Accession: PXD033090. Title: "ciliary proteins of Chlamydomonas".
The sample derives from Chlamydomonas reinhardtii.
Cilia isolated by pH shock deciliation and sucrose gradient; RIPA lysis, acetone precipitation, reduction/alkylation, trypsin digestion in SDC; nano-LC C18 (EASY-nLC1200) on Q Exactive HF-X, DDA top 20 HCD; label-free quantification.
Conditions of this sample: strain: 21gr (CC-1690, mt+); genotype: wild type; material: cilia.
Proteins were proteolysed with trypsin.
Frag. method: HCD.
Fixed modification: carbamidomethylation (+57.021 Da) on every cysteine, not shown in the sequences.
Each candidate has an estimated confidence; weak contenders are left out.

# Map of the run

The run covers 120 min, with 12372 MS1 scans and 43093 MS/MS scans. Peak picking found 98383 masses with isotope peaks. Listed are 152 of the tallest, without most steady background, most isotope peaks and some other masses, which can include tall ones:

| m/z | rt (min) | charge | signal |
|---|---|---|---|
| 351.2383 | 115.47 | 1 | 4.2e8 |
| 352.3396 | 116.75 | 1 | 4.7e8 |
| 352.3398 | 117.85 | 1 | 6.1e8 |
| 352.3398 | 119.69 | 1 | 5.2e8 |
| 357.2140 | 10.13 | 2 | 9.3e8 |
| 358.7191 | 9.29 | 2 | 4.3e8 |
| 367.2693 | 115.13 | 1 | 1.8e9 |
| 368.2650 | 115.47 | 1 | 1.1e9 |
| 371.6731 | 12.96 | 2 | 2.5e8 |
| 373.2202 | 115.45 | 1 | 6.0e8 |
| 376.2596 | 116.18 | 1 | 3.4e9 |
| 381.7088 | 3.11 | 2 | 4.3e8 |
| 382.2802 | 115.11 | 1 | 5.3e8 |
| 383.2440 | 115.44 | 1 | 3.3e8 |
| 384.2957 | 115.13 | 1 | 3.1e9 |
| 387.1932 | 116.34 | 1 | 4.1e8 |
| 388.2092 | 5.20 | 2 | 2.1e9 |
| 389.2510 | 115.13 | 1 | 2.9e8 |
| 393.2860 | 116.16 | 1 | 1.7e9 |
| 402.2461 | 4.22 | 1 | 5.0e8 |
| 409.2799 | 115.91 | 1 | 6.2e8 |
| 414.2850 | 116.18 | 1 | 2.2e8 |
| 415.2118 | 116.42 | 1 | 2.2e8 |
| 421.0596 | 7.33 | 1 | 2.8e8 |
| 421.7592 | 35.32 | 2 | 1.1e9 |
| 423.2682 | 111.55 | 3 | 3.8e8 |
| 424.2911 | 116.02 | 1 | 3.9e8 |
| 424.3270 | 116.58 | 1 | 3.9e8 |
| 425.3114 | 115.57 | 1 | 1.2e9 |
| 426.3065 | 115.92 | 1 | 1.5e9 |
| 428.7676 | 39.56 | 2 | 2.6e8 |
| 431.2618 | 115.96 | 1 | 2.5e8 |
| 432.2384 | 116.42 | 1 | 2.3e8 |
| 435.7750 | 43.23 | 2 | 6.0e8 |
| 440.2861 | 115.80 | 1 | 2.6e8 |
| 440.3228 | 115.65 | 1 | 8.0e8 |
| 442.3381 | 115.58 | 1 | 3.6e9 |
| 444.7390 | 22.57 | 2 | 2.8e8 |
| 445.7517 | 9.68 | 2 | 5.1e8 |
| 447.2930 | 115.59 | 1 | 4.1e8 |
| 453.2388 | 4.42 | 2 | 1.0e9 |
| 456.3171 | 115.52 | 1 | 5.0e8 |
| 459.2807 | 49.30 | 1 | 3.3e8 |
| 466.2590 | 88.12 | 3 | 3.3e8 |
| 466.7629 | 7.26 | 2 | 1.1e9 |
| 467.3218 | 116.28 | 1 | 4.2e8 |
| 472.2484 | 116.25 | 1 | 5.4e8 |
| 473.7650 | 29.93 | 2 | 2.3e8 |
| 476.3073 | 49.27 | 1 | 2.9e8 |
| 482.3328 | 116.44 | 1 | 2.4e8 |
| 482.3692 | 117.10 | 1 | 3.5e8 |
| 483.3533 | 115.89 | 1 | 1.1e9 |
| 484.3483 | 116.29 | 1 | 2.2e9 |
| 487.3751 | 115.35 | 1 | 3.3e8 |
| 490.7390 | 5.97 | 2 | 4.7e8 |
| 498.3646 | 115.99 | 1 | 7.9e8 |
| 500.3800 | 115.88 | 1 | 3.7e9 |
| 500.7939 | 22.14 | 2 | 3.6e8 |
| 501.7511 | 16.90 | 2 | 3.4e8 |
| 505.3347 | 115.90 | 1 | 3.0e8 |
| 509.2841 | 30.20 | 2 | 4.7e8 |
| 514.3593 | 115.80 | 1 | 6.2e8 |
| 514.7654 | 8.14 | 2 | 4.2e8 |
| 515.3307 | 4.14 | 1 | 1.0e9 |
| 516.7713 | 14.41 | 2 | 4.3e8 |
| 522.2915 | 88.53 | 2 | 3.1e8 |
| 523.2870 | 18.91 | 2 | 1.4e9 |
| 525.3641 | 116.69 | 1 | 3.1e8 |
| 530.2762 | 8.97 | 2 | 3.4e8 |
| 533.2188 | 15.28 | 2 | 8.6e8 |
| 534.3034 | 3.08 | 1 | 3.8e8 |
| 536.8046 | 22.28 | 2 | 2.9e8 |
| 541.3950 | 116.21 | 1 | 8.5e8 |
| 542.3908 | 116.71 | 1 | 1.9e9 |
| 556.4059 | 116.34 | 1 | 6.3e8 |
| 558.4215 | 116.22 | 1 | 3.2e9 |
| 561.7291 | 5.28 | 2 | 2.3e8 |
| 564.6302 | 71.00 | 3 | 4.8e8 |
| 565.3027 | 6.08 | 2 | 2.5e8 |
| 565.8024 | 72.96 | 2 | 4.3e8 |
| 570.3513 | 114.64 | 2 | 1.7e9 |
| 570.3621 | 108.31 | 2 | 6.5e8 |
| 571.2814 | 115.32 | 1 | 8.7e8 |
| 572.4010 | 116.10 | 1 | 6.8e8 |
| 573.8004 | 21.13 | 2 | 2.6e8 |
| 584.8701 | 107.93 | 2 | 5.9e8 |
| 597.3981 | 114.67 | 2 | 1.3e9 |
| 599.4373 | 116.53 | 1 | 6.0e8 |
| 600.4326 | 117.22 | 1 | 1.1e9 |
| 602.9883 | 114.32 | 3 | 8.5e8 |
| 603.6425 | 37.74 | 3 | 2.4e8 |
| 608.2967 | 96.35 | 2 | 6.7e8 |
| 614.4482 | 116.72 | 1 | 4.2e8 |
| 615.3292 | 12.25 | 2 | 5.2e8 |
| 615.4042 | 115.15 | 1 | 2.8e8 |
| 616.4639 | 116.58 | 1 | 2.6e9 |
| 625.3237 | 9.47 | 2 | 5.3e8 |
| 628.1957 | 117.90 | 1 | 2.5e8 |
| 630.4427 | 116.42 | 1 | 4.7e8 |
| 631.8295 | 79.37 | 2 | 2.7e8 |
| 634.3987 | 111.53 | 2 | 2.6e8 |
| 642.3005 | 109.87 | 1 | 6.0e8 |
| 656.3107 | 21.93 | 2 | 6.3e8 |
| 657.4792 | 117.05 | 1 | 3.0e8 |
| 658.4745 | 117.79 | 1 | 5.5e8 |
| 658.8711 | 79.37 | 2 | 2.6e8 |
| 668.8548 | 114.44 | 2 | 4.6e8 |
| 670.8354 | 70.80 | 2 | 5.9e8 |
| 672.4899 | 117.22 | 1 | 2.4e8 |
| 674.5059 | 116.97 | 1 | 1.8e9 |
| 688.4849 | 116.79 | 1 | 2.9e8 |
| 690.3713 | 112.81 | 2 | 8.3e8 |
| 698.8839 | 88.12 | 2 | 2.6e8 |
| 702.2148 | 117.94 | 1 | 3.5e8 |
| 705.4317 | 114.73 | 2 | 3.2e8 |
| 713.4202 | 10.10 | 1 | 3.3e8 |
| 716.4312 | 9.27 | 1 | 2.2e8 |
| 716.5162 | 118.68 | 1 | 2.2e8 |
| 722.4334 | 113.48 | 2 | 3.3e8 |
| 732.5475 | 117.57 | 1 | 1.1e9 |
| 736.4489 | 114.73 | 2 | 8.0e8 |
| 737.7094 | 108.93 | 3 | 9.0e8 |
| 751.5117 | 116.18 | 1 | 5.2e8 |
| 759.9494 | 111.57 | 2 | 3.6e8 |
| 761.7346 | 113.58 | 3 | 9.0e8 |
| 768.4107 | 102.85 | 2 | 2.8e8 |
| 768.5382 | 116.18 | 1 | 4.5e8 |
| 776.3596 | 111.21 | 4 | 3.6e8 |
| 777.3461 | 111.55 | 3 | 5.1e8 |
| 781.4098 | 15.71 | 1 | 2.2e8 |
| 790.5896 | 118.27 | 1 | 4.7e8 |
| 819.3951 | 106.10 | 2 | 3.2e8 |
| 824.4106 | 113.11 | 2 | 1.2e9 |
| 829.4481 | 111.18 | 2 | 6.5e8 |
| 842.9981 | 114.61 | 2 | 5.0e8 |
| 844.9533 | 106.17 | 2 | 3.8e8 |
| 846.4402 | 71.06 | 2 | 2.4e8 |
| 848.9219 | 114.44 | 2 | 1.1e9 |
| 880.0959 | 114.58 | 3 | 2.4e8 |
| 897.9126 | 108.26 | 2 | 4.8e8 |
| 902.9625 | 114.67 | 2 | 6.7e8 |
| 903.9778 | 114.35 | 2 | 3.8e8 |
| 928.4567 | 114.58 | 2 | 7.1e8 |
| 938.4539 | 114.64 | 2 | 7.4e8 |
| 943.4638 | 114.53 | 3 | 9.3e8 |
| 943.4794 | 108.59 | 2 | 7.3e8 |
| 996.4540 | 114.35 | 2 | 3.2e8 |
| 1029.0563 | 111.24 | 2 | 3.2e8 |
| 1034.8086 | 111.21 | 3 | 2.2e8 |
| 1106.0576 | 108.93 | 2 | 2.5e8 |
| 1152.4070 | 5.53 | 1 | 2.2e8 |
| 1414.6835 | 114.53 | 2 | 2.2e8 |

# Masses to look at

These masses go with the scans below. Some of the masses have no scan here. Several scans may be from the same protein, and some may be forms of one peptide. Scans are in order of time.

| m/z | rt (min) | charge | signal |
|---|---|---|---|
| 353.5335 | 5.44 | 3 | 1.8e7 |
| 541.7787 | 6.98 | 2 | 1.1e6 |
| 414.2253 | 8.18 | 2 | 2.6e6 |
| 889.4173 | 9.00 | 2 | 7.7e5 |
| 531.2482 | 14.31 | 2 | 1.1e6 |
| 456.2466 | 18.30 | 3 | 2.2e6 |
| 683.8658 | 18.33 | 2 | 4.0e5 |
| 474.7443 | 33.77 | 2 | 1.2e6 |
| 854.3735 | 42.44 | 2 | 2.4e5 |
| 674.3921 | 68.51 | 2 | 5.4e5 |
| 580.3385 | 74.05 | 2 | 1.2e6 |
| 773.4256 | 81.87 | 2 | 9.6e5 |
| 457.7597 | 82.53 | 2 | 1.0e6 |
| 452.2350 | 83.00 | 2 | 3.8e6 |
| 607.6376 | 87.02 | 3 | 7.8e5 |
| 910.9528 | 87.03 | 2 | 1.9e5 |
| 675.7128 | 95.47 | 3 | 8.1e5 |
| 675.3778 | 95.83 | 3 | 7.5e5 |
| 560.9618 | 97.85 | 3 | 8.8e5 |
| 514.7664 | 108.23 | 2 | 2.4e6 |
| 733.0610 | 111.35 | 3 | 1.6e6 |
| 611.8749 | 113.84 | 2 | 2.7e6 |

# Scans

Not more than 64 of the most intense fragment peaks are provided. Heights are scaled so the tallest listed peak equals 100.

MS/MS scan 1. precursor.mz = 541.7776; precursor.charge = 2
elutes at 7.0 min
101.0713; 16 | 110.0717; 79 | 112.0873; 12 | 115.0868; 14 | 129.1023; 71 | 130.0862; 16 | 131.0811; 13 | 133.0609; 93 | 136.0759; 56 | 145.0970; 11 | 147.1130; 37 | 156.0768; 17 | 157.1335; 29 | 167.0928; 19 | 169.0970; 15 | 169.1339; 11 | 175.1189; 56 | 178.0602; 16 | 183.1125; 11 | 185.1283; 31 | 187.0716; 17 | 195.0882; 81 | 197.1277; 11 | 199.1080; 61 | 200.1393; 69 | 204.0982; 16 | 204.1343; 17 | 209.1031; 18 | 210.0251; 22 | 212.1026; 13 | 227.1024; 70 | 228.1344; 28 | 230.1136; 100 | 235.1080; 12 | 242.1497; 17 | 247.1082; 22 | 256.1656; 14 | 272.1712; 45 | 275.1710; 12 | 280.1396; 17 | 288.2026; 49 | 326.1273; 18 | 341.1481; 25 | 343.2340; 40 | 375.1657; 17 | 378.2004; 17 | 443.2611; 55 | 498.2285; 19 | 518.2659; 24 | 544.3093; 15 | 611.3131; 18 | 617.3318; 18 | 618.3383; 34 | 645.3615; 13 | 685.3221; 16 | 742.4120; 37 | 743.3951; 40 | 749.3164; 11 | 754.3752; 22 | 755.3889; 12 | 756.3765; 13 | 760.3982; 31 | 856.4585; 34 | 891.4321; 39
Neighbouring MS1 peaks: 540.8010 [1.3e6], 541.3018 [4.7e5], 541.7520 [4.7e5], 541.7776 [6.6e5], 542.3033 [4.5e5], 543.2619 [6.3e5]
Assigned peaks: 129.1023 = y1-H2O+ | 130.0862 = y1-NH3+ | 147.1130 = y1+ | 199.1080 = a2+ | 204.1343 = y2+ | 227.1024 = b2+ | 275.1710 = y3+ | 341.1481 = b3+ | 443.2611 = y5+ | 544.3093 = y6+ | 645.3615 = y7+ | 742.4120 = y8+ | 856.4585 = y9+
Top hit: PENPTTPAAGK - secure, 99%

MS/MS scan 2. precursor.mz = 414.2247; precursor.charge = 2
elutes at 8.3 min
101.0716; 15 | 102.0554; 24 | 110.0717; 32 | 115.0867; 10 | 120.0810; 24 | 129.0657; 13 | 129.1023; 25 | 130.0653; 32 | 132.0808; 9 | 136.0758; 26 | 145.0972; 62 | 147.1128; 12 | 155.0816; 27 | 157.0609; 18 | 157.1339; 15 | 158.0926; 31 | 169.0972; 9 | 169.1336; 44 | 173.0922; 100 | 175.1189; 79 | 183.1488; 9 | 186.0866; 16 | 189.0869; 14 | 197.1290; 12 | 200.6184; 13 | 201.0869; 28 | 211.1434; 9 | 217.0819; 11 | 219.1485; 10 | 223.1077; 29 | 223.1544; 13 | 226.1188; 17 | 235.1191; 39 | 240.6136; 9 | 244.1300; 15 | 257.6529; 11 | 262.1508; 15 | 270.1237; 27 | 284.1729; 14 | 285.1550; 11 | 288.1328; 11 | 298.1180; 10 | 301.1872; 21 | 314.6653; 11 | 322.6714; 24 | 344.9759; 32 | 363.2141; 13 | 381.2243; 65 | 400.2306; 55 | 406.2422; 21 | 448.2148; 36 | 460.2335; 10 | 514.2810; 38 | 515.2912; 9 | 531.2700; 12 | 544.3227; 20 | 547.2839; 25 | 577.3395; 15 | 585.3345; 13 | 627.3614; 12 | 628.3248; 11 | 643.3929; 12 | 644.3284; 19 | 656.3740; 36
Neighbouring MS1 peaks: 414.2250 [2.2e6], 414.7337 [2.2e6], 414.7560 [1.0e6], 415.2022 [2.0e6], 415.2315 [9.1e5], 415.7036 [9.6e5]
Assigned peaks: 102.0554 = immonium E | 110.0717 = immonium H | 120.0810 = immonium F | 129.1023 = y1-H2O+ | 147.1128 = y1+ | 173.0922 = a2+ | 201.0869 = b2+ | 284.1729 = y2+ | 363.2141 = y3-H2O+ | 381.2243 = y3+ | 627.3614 = y5+
Top hit: AEFVPHK - probable, 90%

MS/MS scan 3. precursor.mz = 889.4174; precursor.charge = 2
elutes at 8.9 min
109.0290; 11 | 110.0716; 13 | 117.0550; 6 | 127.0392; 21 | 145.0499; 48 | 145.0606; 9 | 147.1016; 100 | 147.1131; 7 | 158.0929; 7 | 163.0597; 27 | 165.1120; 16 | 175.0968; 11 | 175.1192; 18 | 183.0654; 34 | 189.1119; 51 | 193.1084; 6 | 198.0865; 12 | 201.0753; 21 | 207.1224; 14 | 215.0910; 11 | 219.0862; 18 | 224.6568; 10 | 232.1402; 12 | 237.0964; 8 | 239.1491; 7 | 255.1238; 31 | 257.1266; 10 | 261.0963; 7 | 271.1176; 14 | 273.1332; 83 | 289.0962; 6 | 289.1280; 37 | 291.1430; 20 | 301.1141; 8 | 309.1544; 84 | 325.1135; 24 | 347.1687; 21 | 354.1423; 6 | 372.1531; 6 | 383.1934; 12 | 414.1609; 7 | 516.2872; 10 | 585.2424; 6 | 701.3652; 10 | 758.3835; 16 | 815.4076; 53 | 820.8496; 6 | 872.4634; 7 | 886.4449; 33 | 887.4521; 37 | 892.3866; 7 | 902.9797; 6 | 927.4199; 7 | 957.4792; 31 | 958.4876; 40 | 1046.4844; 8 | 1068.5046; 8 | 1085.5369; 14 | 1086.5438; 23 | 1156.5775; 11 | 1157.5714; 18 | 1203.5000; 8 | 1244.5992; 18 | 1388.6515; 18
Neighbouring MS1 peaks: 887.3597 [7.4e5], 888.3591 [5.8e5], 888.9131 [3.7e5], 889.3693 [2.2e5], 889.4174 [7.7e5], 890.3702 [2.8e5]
Assigned peaks: 145.0606 = b2+ | 158.0929 = y1-NH3+ | 175.1192 = y1+ | 198.0865 = b3-H2O+ | 232.1402 = y2+ | 372.1531 = b5-H2O+ | 516.2872 = y6+ | 701.3652 = y9+ | 758.3835 = y10+ | 815.4076 = y11+ | 886.4449 = y12+ | 887.4521 = y12+ M+1 | 957.4792 = y13+ | 958.4876 = y13+ M+1 | 1068.5046 = y14-NH3+ | 1085.5369 = y14+ | 1086.5438 = y14+ M+1 | 1156.5775 = y15+ | 1157.5714 = y15+ M+1
Top hit: GSASSGSSAQAAGGGGAGGGLGR at M+1 - secure, 99%

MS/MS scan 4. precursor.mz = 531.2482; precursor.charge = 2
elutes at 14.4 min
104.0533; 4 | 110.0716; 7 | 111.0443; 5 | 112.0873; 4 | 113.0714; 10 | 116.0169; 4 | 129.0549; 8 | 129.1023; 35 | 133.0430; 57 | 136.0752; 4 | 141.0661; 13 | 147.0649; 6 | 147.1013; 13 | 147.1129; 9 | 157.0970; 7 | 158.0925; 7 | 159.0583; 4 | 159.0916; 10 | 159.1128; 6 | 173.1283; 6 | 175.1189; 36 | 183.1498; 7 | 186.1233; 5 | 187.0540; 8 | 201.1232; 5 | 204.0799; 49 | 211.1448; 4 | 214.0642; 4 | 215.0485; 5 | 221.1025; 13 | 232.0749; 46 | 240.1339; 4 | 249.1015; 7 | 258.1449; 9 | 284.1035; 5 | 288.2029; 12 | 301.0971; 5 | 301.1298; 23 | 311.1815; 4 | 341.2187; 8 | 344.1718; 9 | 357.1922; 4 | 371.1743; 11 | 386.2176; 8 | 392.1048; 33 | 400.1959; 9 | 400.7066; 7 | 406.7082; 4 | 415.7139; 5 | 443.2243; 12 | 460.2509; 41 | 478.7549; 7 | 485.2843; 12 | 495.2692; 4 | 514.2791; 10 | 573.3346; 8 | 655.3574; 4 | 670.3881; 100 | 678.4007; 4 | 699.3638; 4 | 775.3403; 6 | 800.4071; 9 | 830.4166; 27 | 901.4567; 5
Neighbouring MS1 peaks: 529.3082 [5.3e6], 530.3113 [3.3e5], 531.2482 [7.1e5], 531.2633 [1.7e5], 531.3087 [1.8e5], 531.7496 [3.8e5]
Assigned peaks: 112.0873 = immonium R-NH3 | 133.0430 = a1+ | 158.0925 = y1-NH3+ | 175.1189 = y1+ | 183.1498 = internal PL-CO | 204.0799 = a2+ | 211.1448 = internal PL | 214.0642 = b2-H2O+ | 232.0749 = b2+ | 371.1743 = internal CPL | 392.1048 = b3+ | 406.7082 = y7-H2O++ | 415.7139 = y7++ | 443.2243 = y4-NH3+ | 460.2509 = y4+ | 573.3346 = y5+ | 670.3881 = y6+ | 830.4166 = y7+ | 901.4567 = y8+
Top hit: CACPLPSTR - secure, 99%

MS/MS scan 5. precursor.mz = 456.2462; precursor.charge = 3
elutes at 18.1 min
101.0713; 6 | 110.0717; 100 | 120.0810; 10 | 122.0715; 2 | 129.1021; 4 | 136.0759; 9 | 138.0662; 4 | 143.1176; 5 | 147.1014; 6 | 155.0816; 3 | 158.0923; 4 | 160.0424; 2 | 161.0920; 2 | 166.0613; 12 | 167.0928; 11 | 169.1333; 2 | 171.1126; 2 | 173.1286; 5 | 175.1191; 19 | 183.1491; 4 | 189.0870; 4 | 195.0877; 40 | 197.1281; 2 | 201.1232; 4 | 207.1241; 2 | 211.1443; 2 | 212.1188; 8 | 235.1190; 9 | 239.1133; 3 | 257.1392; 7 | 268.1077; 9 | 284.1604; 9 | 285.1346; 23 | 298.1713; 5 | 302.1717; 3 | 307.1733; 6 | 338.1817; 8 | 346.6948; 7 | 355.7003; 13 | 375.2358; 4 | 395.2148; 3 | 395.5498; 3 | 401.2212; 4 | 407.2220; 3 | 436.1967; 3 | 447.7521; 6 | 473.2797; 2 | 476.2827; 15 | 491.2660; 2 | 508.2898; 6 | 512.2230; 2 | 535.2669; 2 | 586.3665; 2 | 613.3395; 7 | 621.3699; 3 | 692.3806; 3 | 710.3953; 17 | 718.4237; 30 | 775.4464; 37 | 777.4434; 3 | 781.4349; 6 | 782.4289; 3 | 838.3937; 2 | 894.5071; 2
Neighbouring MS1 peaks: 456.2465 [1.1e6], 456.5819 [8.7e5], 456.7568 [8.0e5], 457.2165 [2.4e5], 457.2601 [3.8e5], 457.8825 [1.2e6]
Assigned peaks: 110.0717 = immonium H | 120.0810 = immonium F | 158.0923 = y1-NH3+ | 161.0920 = internal TS-CO | 173.1286 = internal SL-CO | 175.1191 = y1+ | 189.0870 = internal TS | 201.1232 = internal SL | 207.1241 = internal PH-CO | 235.1190 = internal PH | 239.1133 = internal HT | 257.1392 = a2+ | 284.1604 = internal TSL-H2O | 285.1346 = b2+ | 298.1713 = y5-H2O++ | 302.1717 = internal TSL | 307.1733 = y5++ | 346.6948 = y6-H2O++ | 355.7003 = y6++ | 375.2358 = y3+ | 407.2220 = y11+++ | 476.2827 = y4+ | 613.3395 = y5+ | 692.3806 = y6-H2O+ | 710.3953 = y6+ | 781.4349 = y7+ | 894.5071 = y8+
Top hit: FHTSLAPHTTVR - secure, 99%

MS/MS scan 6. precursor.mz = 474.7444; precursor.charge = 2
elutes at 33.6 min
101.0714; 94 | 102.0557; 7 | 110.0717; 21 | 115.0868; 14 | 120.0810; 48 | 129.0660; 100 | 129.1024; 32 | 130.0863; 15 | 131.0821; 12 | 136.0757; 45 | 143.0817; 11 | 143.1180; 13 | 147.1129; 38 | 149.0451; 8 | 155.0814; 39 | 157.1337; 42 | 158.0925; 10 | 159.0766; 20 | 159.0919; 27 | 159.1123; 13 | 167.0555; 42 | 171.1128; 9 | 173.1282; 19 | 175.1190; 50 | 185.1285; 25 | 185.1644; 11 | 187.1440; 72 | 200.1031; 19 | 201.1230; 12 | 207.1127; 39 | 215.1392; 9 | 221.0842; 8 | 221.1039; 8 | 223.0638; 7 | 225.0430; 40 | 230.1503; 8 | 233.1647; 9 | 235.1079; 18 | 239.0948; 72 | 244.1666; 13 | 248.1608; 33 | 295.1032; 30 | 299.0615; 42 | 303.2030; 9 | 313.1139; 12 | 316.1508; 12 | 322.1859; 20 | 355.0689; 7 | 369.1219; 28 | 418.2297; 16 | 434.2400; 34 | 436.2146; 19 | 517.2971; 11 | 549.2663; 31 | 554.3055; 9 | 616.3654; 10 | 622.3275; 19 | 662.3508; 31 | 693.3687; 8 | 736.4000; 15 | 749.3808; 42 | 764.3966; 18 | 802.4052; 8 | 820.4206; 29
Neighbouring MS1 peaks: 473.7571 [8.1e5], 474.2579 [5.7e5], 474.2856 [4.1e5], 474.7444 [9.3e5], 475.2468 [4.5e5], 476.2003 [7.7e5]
Assigned peaks: 101.0714 = a2+ | 129.0660 = b2+ | 129.1024 = y1-H2O+ | 130.0863 = y1-NH3+ | 147.1129 = y1+ | 159.0919 = immonium W | 200.1031 = b3+ | 230.1503 = y2-H2O+ | 248.1608 = y2+ | 316.1508 = internal SLD | 434.2400 = y3+ | 549.2663 = y4+ | 662.3508 = y5+ | 749.3808 = y6+ | 802.4052 = y7-H2O+ | 820.4206 = y7+
Top hit: GAASLDWTK - secure, 99%

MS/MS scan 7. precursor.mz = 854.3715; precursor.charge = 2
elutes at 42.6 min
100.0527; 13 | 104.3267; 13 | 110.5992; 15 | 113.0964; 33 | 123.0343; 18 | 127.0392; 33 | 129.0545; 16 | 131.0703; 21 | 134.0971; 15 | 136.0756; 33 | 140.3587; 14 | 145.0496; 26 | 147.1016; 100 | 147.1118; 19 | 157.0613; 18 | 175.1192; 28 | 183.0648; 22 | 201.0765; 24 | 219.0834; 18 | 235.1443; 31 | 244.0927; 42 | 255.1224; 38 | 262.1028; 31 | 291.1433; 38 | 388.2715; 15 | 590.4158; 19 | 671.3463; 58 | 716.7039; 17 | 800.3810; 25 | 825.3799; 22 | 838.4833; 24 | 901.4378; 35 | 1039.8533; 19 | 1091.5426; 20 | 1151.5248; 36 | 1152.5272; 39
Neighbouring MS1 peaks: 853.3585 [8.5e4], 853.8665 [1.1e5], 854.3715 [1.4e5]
Assigned peaks: 136.0756 = immonium Y | 157.0613 = b2-H2O+ | 175.1192 = y1+ | 244.0927 = b3-H2O+ | 262.1028 = b3+ | 671.3463 = y6+ | 800.3810 = y7+ | 901.4378 = y8+ | 1151.5248 = y10+ | 1152.5272 = y10+ M+1
Top hit: SSSMYSYTEPNSPTR at M+1 - probable, 90%

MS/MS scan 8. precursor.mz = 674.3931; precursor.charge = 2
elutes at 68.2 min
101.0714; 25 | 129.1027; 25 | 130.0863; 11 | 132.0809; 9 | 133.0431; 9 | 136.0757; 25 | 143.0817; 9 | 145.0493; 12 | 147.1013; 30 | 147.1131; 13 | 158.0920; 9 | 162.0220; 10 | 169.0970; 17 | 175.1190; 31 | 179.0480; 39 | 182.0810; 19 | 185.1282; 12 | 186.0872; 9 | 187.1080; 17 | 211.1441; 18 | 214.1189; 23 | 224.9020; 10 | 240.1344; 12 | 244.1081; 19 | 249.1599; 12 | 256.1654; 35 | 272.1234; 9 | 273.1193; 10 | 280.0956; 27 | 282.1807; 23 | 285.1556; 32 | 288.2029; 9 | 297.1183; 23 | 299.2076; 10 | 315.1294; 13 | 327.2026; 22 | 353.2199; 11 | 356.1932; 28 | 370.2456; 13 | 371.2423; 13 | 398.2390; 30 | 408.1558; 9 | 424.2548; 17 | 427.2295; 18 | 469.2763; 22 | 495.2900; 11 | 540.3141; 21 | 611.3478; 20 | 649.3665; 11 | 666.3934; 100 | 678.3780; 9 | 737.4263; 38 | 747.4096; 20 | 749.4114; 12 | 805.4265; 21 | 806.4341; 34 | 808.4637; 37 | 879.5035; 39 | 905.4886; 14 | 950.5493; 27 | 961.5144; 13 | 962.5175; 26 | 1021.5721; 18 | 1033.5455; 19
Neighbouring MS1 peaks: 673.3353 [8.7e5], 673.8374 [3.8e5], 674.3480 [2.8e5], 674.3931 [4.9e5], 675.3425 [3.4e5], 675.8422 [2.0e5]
Assigned peaks: 143.0817 = b2+ | 158.0920 = y1-NH3+ | 175.1190 = y1+ | 214.1189 = internal AAA | 240.1344 = internal AAP | 256.1654 = b3+ | 285.1556 = internal AAAA | 299.2076 = a4+ | 327.2026 = b4+ | 370.2456 = a5+ | 371.2423 = y3+ | 398.2390 = b5+ | 469.2763 = b6+ | 540.3141 = b7+ | 611.3478 = b8+ | 649.3665 = y6-NH3+ | 666.3934 = y6+ | 737.4263 = y7+ | 808.4637 = y8+ | 879.5035 = y9+ | 950.5493 = y10+ | 1021.5721 = y11+
Top hit: AALAAAAAAPPTPVR - secure, 99%

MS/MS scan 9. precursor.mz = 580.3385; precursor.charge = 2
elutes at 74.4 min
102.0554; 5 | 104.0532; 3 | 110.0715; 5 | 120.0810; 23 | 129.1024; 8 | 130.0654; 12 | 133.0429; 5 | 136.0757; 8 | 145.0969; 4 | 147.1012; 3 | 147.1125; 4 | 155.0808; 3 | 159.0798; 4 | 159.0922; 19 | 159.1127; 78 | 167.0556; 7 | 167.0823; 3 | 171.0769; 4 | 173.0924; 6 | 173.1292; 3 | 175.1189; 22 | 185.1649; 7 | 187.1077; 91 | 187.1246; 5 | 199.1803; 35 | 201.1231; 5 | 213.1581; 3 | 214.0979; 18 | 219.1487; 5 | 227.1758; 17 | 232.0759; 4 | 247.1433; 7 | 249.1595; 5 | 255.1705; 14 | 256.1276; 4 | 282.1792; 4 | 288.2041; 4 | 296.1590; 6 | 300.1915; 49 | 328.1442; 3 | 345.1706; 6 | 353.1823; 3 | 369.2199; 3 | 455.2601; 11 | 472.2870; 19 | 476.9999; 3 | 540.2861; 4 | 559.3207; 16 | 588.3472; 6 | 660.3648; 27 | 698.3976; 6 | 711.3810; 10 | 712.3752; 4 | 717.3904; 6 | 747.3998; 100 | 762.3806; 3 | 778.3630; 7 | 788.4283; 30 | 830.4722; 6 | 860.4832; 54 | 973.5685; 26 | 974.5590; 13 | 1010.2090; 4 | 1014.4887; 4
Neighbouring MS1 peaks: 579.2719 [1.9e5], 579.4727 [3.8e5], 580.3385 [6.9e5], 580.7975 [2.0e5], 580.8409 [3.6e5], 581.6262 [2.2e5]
Assigned peaks: 159.1127 = a2+ | 173.1292 = internal LS-CO | 175.1189 = y1+ | 185.1649 = internal VL-CO | 187.1077 = b2+ | 199.1803 = internal LL-CO | 201.1231 = internal LS | 213.1581 = internal VL | 227.1758 = internal LL | 282.1792 = b3-H2O+ | 288.2041 = y2+ | 300.1915 = b3+ | 455.2601 = y4-NH3+ | 472.2870 = y4+ | 559.3207 = y5+ | 660.3648 = y6+ | 747.3998 = y7+ | 860.4832 = y8+ | 973.5685 = y9+
Top hit: SVLLSTSPSLR - secure, 99%

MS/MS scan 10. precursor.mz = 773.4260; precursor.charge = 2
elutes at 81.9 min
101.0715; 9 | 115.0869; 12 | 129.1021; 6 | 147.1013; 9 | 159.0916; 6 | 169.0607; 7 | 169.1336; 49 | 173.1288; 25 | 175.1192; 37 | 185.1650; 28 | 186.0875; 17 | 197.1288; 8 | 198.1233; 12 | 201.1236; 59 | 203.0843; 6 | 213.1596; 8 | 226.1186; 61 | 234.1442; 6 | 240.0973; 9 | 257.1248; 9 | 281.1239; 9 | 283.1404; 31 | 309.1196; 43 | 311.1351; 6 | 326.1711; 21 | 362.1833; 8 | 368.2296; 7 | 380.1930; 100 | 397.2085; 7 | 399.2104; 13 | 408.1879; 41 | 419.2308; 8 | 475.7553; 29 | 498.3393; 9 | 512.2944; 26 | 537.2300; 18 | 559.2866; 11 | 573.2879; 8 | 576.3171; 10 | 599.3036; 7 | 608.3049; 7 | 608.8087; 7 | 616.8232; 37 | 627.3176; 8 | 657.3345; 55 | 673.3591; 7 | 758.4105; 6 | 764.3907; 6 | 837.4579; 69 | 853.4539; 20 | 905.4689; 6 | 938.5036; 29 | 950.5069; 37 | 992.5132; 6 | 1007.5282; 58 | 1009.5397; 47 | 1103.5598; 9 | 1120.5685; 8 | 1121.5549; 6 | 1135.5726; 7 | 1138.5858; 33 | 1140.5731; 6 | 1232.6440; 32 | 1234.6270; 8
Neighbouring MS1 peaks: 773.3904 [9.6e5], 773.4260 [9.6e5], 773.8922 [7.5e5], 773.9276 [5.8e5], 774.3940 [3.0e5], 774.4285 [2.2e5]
Assigned peaks: 101.0715 = immonium Q | 173.1288 = a2+ | 175.1192 = y1+ | 201.1236 = b2+ | 283.1404 = internal PQG | 380.1930 = internal PQGP | 475.7553 = y9++ | 559.2866 = y11-H2O++ | 576.3171 = internal PQGPPV | 608.3049 = y12-NH3++ | 608.8087 = y12-NH3++ M+1 | 616.8232 = y12++ | 657.3345 = y6+ | 673.3591 = y13++ | 853.4539 = y8+ | 950.5069 = y9+ | 1007.5282 = y10+ | 1232.6440 = y12+
Top hit: TVLPQGPPVPAQADR - secure, 99%

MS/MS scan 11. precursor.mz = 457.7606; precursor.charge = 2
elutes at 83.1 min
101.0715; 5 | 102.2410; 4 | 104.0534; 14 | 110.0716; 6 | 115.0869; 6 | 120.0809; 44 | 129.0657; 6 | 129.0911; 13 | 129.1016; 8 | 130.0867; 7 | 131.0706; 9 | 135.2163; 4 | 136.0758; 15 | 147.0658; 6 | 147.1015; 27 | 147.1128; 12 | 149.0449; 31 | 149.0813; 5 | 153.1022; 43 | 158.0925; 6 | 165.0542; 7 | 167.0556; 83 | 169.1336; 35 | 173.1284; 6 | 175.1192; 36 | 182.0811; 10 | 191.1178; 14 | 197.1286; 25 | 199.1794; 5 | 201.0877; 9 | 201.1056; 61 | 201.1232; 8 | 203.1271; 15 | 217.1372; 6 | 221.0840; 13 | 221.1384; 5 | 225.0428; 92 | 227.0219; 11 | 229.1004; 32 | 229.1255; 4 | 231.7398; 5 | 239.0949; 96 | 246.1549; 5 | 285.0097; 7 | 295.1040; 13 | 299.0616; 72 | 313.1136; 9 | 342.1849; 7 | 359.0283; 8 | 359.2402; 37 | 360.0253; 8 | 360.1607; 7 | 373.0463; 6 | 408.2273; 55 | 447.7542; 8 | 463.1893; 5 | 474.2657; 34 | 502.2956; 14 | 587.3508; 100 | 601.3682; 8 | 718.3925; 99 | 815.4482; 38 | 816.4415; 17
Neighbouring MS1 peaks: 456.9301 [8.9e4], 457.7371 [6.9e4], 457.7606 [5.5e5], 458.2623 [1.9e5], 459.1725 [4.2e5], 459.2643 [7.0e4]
Assigned peaks: 104.0534 = immonium M | 158.0925 = y1-NH3+ | 169.1336 = a2+ | 175.1192 = y1+ | 197.1286 = b2+ | 246.1549 = y2+ | 342.1849 = internal PML | 359.2402 = y3+ | 360.1607 = internal MLD | 408.2273 = y7++ | 474.2657 = y4+ | 587.3508 = y5+ | 718.3925 = y6+ | 815.4482 = y7+
Top hit: VPMLDLAR - secure, 99%

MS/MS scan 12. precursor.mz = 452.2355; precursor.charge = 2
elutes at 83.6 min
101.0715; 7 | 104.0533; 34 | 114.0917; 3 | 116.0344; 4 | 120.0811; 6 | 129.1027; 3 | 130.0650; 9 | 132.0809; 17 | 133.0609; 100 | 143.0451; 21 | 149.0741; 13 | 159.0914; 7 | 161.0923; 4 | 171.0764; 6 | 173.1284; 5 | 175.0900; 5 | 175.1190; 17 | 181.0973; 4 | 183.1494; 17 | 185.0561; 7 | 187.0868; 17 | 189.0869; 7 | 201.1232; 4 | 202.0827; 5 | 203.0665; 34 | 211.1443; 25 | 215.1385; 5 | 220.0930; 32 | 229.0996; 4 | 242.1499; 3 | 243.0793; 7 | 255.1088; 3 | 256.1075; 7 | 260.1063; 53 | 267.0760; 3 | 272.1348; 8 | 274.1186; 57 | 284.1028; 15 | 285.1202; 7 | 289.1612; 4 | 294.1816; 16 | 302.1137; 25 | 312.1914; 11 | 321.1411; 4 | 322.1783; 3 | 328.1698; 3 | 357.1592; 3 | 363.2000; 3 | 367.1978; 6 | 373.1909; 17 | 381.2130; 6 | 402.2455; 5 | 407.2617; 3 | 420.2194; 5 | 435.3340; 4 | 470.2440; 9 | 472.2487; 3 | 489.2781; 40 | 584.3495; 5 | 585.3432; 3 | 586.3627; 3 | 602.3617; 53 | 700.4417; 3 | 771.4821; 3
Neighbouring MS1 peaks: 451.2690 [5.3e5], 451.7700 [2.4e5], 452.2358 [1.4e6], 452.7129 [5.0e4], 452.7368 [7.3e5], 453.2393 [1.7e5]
Assigned peaks: 159.0914 = immonium W | 175.1190 = y1+ | 272.1348 = y2-NH3+ | 274.1186 = a2+ | 284.1028 = b2-H2O+ | 289.1612 = y2+ | 302.1137 = b2+ | 402.2455 = y3+ | 472.2487 = y4-NH3+ | 489.2781 = y4+ | 584.3495 = y5-H2O+ | 602.3617 = y5+
Top hit: DWLSLNR - probable, 90%

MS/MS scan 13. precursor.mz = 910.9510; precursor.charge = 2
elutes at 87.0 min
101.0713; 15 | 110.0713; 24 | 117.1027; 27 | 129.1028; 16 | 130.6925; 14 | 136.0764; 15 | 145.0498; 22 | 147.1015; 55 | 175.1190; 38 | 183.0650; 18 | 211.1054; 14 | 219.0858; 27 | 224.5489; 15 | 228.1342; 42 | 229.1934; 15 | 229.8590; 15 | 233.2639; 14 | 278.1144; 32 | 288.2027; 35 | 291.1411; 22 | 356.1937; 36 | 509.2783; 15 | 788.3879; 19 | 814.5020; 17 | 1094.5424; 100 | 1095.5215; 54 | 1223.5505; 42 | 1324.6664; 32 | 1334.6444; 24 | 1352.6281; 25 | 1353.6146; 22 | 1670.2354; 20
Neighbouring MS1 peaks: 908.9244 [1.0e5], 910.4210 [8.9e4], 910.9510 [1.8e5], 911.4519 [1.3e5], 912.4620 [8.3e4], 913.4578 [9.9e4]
Assigned peaks: 101.0713 = immonium Q | 110.0713 = immonium H | 175.1190 = y1+ | 211.1054 = b2-NH3+ | 228.1342 = b2+ | 356.1937 = b3+ | 788.3879 = y13-H2O++ | 1094.5424 = y9+ | 1352.6281 = y11+
Top hit: VQQLEEPWEEGALHR - probable, 85%

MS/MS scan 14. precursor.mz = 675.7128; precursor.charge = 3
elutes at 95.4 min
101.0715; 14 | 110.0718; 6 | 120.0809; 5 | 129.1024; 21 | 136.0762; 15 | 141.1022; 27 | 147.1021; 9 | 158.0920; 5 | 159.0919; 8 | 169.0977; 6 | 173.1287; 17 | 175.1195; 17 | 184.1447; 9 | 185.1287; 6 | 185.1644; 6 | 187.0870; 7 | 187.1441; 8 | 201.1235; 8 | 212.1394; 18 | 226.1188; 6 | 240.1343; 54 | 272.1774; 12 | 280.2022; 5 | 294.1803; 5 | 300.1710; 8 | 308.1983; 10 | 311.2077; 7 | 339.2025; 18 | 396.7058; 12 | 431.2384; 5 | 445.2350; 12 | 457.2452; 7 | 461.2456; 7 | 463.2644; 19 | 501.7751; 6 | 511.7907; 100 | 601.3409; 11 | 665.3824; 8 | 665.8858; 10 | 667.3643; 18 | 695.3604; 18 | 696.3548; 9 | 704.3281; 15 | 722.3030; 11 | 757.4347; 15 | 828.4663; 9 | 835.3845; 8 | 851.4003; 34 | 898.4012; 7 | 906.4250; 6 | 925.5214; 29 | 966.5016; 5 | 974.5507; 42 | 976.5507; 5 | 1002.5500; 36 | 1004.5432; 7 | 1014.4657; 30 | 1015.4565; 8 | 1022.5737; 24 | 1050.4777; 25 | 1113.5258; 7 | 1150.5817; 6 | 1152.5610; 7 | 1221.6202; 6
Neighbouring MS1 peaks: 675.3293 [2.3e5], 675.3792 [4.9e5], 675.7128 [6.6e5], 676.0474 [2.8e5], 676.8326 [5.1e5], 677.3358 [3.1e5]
Assigned peaks: 101.0715 = immonium Q | 158.0920 = y1-NH3+ | 175.1195 = y1+ | 226.1188 = internal PAG | 294.1803 = internal VPP | 308.1983 = internal PPL | 396.7058 = b10++ | 445.2350 = b11++ | 463.2644 = y10++ | 501.7751 = b12++ | 511.7907 = y11++ | 601.3409 = y6+ | 665.3824 = y14++ | 665.8858 = y14++ M+1 | 667.3643 = a9+ | 695.3604 = b9+ | 757.4347 = y8+ | 828.4663 = y9+ | 925.5214 = y10+ | 974.5507 = a12+ | 1002.5500 = b12+ | 1022.5737 = y11+
Top hit: GRPGGGGGVPPLPPAGVAGGLQR at M+1 - probable, 90%

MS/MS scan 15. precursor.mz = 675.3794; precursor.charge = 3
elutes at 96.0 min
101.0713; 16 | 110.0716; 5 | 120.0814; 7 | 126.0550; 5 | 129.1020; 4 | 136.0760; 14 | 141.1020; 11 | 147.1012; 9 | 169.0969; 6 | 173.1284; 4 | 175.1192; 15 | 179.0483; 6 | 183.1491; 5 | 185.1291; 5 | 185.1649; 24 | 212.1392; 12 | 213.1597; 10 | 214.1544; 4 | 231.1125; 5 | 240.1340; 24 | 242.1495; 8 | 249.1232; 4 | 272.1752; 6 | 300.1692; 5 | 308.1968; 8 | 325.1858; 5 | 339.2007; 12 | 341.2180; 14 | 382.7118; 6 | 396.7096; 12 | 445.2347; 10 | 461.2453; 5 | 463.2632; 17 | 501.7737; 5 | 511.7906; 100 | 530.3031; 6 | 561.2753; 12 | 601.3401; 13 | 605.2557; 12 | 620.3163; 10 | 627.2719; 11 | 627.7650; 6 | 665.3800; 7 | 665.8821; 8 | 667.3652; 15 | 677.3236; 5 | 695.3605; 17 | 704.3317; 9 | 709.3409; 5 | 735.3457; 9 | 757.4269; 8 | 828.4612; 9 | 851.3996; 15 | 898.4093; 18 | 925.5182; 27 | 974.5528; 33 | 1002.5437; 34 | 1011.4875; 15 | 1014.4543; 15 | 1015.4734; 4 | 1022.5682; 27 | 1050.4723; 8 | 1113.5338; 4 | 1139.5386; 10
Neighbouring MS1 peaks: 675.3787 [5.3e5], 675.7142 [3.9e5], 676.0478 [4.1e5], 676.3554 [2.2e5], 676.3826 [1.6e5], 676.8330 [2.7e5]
Assigned peaks: 101.0713 = immonium Q | 175.1192 = y1+ | 308.1968 = internal PPL | 325.1858 = internal PAGV | 396.7096 = b10++ | 445.2347 = b11++ | 463.2632 = y10++ | 501.7737 = b12++ | 511.7906 = y11++ | 530.3031 = y5+ | 601.3401 = y6+ | 665.3800 = y14++ | 665.8821 = y14++ M+1 | 667.3652 = a9+ | 695.3605 = b9+ | 757.4269 = y8+ | 828.4612 = y9+ | 925.5182 = y10+ | 974.5528 = a12+ | 1002.5437 = b12+ | 1022.5682 = y11+
Top hit: GRPGGGGGVPPLPPAGVAGGLQR - probable, 90%
Likely interfering peptide: VIQLYDTMNVR (2+), giving 213.1597 = b2+ | 341.2180 = b3+ | 620.3163 = y5+ | 735.3457 = y6+ | 898.4093 = y7+ | 1011.4875 = y8+

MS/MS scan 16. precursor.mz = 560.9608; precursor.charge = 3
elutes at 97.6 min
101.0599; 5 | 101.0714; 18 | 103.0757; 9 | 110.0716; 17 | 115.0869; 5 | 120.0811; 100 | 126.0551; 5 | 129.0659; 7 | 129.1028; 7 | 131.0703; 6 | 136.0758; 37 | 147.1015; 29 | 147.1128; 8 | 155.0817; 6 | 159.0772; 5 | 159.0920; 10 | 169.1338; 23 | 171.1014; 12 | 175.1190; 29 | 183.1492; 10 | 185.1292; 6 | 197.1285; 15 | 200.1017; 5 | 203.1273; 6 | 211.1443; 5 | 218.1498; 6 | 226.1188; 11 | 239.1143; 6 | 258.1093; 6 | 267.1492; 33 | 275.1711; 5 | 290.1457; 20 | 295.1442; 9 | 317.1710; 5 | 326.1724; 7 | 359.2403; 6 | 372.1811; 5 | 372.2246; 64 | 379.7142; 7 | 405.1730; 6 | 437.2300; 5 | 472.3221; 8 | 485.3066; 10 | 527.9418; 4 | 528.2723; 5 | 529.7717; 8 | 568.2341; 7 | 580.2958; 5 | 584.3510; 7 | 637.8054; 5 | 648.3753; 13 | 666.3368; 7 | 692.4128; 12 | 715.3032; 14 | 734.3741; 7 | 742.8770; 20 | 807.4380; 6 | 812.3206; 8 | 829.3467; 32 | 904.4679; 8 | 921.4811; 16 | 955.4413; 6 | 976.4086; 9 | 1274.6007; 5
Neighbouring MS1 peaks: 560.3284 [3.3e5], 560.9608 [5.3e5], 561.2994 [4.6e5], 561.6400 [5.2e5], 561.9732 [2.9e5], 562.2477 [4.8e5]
Assigned peaks: 110.0716 = immonium H | 136.0758 = immonium Y | 169.1338 = a2+ | 175.1190 = y1+ | 197.1285 = b2+ | 326.1724 = internal PLD | 359.2403 = y3+ | 472.3221 = y4+ | 527.9418 = y14+++ | 528.2723 = y14+++ M+1 | 529.7717 = y9++ | 580.2958 = y10++ | 637.8054 = y11++ | 692.4128 = y6+ | 734.3741 = y13-NH3++ | 742.8770 = y13++ | 807.4380 = y7+ | 921.4811 = y8+ | 1274.6007 = y11+
Top hit: VPPLDTHNDGYLALR - secure, 99%
Likely interfering peptide: WLHQTLGAQYLPGAK (3+), giving 147.1128 = y1+ | 218.1498 = y2+ | 275.1711 = y3+ | 372.2246 = y4+ | 437.2300 = b3+ | 485.3066 = y5+ | 648.3753 = y6+ | 666.3368 = b5+

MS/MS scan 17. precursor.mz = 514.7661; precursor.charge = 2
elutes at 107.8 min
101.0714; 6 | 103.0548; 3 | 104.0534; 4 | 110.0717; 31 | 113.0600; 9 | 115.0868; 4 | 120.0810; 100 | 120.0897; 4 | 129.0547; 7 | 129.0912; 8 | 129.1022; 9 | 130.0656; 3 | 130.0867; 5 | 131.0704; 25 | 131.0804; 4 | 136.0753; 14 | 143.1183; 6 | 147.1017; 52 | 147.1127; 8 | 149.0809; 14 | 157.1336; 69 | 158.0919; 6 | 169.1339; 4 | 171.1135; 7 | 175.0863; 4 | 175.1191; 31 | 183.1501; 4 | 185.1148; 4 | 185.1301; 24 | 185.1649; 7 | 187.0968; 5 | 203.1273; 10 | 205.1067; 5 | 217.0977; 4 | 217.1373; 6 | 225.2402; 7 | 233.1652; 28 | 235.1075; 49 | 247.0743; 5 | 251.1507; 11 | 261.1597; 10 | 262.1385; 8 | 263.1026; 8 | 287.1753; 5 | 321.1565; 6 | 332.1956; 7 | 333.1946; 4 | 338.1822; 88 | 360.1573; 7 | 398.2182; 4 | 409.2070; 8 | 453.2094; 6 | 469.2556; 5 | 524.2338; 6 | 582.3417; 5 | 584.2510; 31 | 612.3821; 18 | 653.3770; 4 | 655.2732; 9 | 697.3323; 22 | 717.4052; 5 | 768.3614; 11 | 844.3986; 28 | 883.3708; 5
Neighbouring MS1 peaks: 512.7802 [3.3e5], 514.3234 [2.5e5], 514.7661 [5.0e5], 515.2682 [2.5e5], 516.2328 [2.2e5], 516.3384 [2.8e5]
Assigned peaks: 104.0534 = immonium M | 120.0810 = immonium F | 136.0753 = immonium Y | 157.1336 = a2+ | 158.0919 = y1-NH3+ | 175.1191 = y1+ | 185.1301 = b2+ | 233.1652 = internal LF-CO | 247.0743 = internal MD | 261.1597 = internal LF | 321.1565 = y2-NH3+ | 332.1956 = b3+ | 338.1822 = y2+ | 360.1573 = internal IMD | 453.2094 = y3+ | 584.2510 = y4+ | 697.3323 = y5+ | 844.3986 = y6+
Top hit: ALFIMDYR - secure, 99%

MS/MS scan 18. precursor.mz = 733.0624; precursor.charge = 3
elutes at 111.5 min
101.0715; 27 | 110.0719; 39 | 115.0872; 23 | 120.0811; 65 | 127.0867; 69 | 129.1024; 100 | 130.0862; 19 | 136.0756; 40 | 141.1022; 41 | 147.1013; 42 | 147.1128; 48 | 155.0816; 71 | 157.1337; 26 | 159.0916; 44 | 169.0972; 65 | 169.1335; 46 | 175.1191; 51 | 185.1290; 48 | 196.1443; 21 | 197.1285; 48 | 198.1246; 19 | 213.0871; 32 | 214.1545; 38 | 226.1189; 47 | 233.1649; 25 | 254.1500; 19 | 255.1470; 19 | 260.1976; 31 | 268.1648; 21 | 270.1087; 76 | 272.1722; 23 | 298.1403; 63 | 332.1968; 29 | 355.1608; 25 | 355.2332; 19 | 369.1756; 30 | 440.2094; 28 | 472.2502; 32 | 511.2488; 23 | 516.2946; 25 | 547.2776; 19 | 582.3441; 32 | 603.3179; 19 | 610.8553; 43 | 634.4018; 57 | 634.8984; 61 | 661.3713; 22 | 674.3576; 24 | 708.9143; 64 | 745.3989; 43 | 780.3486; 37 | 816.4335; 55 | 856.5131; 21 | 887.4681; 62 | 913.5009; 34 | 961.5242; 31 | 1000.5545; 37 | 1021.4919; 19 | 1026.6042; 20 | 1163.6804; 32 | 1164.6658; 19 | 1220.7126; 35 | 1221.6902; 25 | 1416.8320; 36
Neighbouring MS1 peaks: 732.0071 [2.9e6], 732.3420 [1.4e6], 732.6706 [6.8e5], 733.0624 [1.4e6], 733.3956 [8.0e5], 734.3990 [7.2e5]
Assigned peaks: 101.0715 = immonium Q | 110.0719 = immonium H | 127.0867 = a2+ | 129.1024 = y1-H2O+ | 130.0862 = y1-NH3+ | 147.1128 = y1+ | 155.0816 = b2+ | 254.1500 = internal PVG | 260.1976 = y2+ | 268.1648 = internal APV | 270.1087 = b3+ | 298.1403 = internal PAE | 369.1756 = internal PAEA | 511.2488 = internal PAEAAA | 582.3441 = y10++ | 610.8553 = y11++ | 708.9143 = y13++ | 780.3486 = b9+ | 1163.6804 = y10+ | 1220.7126 = y11+ | 1416.8320 = y13+
Top hit: GPDPAEAAAPVGPSQELHLVLK at M+1 - probable, 90%

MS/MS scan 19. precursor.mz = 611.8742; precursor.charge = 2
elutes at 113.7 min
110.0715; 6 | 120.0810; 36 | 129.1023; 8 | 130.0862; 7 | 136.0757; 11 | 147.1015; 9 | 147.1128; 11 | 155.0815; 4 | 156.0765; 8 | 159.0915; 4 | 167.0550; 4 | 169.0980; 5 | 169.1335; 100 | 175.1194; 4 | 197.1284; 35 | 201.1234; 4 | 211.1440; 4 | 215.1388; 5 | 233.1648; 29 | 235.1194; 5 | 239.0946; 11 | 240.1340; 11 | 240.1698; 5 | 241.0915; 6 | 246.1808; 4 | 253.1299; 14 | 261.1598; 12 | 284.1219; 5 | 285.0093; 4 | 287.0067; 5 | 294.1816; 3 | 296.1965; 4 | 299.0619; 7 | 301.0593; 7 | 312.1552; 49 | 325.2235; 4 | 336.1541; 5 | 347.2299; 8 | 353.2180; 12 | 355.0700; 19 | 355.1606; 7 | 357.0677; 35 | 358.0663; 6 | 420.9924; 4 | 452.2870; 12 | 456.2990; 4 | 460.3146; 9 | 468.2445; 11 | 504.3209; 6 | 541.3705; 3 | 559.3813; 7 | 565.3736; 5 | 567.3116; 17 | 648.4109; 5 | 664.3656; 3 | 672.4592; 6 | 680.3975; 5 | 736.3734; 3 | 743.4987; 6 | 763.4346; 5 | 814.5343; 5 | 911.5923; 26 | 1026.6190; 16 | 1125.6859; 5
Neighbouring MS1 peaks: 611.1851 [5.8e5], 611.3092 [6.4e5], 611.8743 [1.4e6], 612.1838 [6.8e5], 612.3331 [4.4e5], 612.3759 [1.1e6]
Assigned peaks: 129.1023 = y1-H2O+ | 130.0862 = y1-NH3+ | 147.1128 = y1+ | 169.0980 = internal PA | 169.1335 = a2+ | 197.1284 = b2+ | 201.1234 = internal TV | 215.1388 = internal LT | 240.1340 = internal PAA | 246.1808 = y2+ | 284.1219 = internal DPA | 312.1552 = b3+ | 347.2299 = y3+ | 353.2180 = internal PAAL | 355.1606 = internal DPAA | 452.2870 = internal PAALV | 456.2990 = y9++ | 460.3146 = y4+ | 541.3705 = y5-H2O+ | 559.3813 = y5+ | 565.3736 = internal PAALVL | 664.3656 = b7+ | 672.4592 = y6+ | 743.4987 = y7+ | 763.4346 = b8+ | 814.5343 = y8+ | 911.5923 = y9+ | 1026.6190 = y10+ | 1125.6859 = y11+
Top hit: PVDPAALVLTVK - secure, 99%

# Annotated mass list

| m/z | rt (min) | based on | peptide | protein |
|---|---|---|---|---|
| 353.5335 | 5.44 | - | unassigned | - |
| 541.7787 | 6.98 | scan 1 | PENPTTPAAGK | Uncharacterized protein (A0A2K3CZ11) |
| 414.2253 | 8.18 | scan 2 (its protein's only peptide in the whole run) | AEFVPHK | Uncharacterized protein (A0A2K3E632) (rests on one peptide) |
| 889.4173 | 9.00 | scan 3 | GSASSGSSAQAAGGGGAGGGLGR at M+1 | Uncharacterized protein (A0A2K3CZ11) |
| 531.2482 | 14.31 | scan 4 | CACPLPSTR | Uncharacterized protein (A0A2K3CZ11) |
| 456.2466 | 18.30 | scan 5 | FHTSLAPHTTVR | Uncharacterized protein (A0A2K3CZ11) |
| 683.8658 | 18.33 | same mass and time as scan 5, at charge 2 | FHTSLAPHTTVR | Uncharacterized protein (A0A2K3CZ11) |
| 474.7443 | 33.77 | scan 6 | GAASLDWTK | Uncharacterized protein (A0A2K3CZ11) |
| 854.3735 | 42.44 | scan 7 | SSSMYSYTEPNSPTR at M+1 | Uncharacterized protein (A0A2K3CZ11) |
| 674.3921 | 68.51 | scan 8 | AALAAAAAAPPTPVR | Uncharacterized protein (A0A2K3CZ11) |
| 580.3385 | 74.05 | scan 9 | SVLLSTSPSLR | Uncharacterized protein (A0A2K3CZ11) |
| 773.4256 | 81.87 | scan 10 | TVLPQGPPVPAQADR | Uncharacterized protein (A0A2K3CZ11) |
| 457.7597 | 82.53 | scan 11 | VPMLDLAR | Uncharacterized protein (A0A2K3CZ11) |
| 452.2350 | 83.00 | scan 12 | DWLSLNR | Uncharacterized protein (A0A2K3CZ11) |
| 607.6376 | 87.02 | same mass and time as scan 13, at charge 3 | VQQLEEPWEEGALHR | Uncharacterized protein (A0A2K3CZ11) |
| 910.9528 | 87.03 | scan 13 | VQQLEEPWEEGALHR | Uncharacterized protein (A0A2K3CZ11) |
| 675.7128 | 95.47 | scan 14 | GRPGGGGGVPPLPPAGVAGGLQR at M+1 | Uncharacterized protein (A0A2K3CZ11) |
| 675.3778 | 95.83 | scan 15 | GRPGGGGGVPPLPPAGVAGGLQR | Uncharacterized protein (A0A2K3CZ11) |
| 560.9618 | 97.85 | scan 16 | VPPLDTHNDGYLALR | Uncharacterized protein (A0A2K3CZ11) |
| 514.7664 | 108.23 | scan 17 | ALFIMDYR | Uncharacterized protein (A0A2K3CZ11) |
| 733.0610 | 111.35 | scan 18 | GPDPAEAAAPVGPSQELHLVLK at M+1 | Uncharacterized protein (A0A2K3CZ11) |
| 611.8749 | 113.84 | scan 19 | PVDPAALVLTVK | Uncharacterized protein (A0A2K3CZ11) |

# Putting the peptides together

- Scans 1, 3, 4, 5, 6, 7, 8, 9, 10, 11, 12, 13, 14, 15, 16, 17, 18 and 19: 17 peptides of Uncharacterized protein (CHLRE_13g562250v5, A0A2K3CZ11). These scans cover residues 7-28, 116-127, 291-305, 359-369, 598-605, 612-632, 650-658, 670-677, 764-786, 788-802, 811-833, 966-976, 1140-1154, 1165-1171, 1273-1287 and 1364-1378 of its 1471 residues.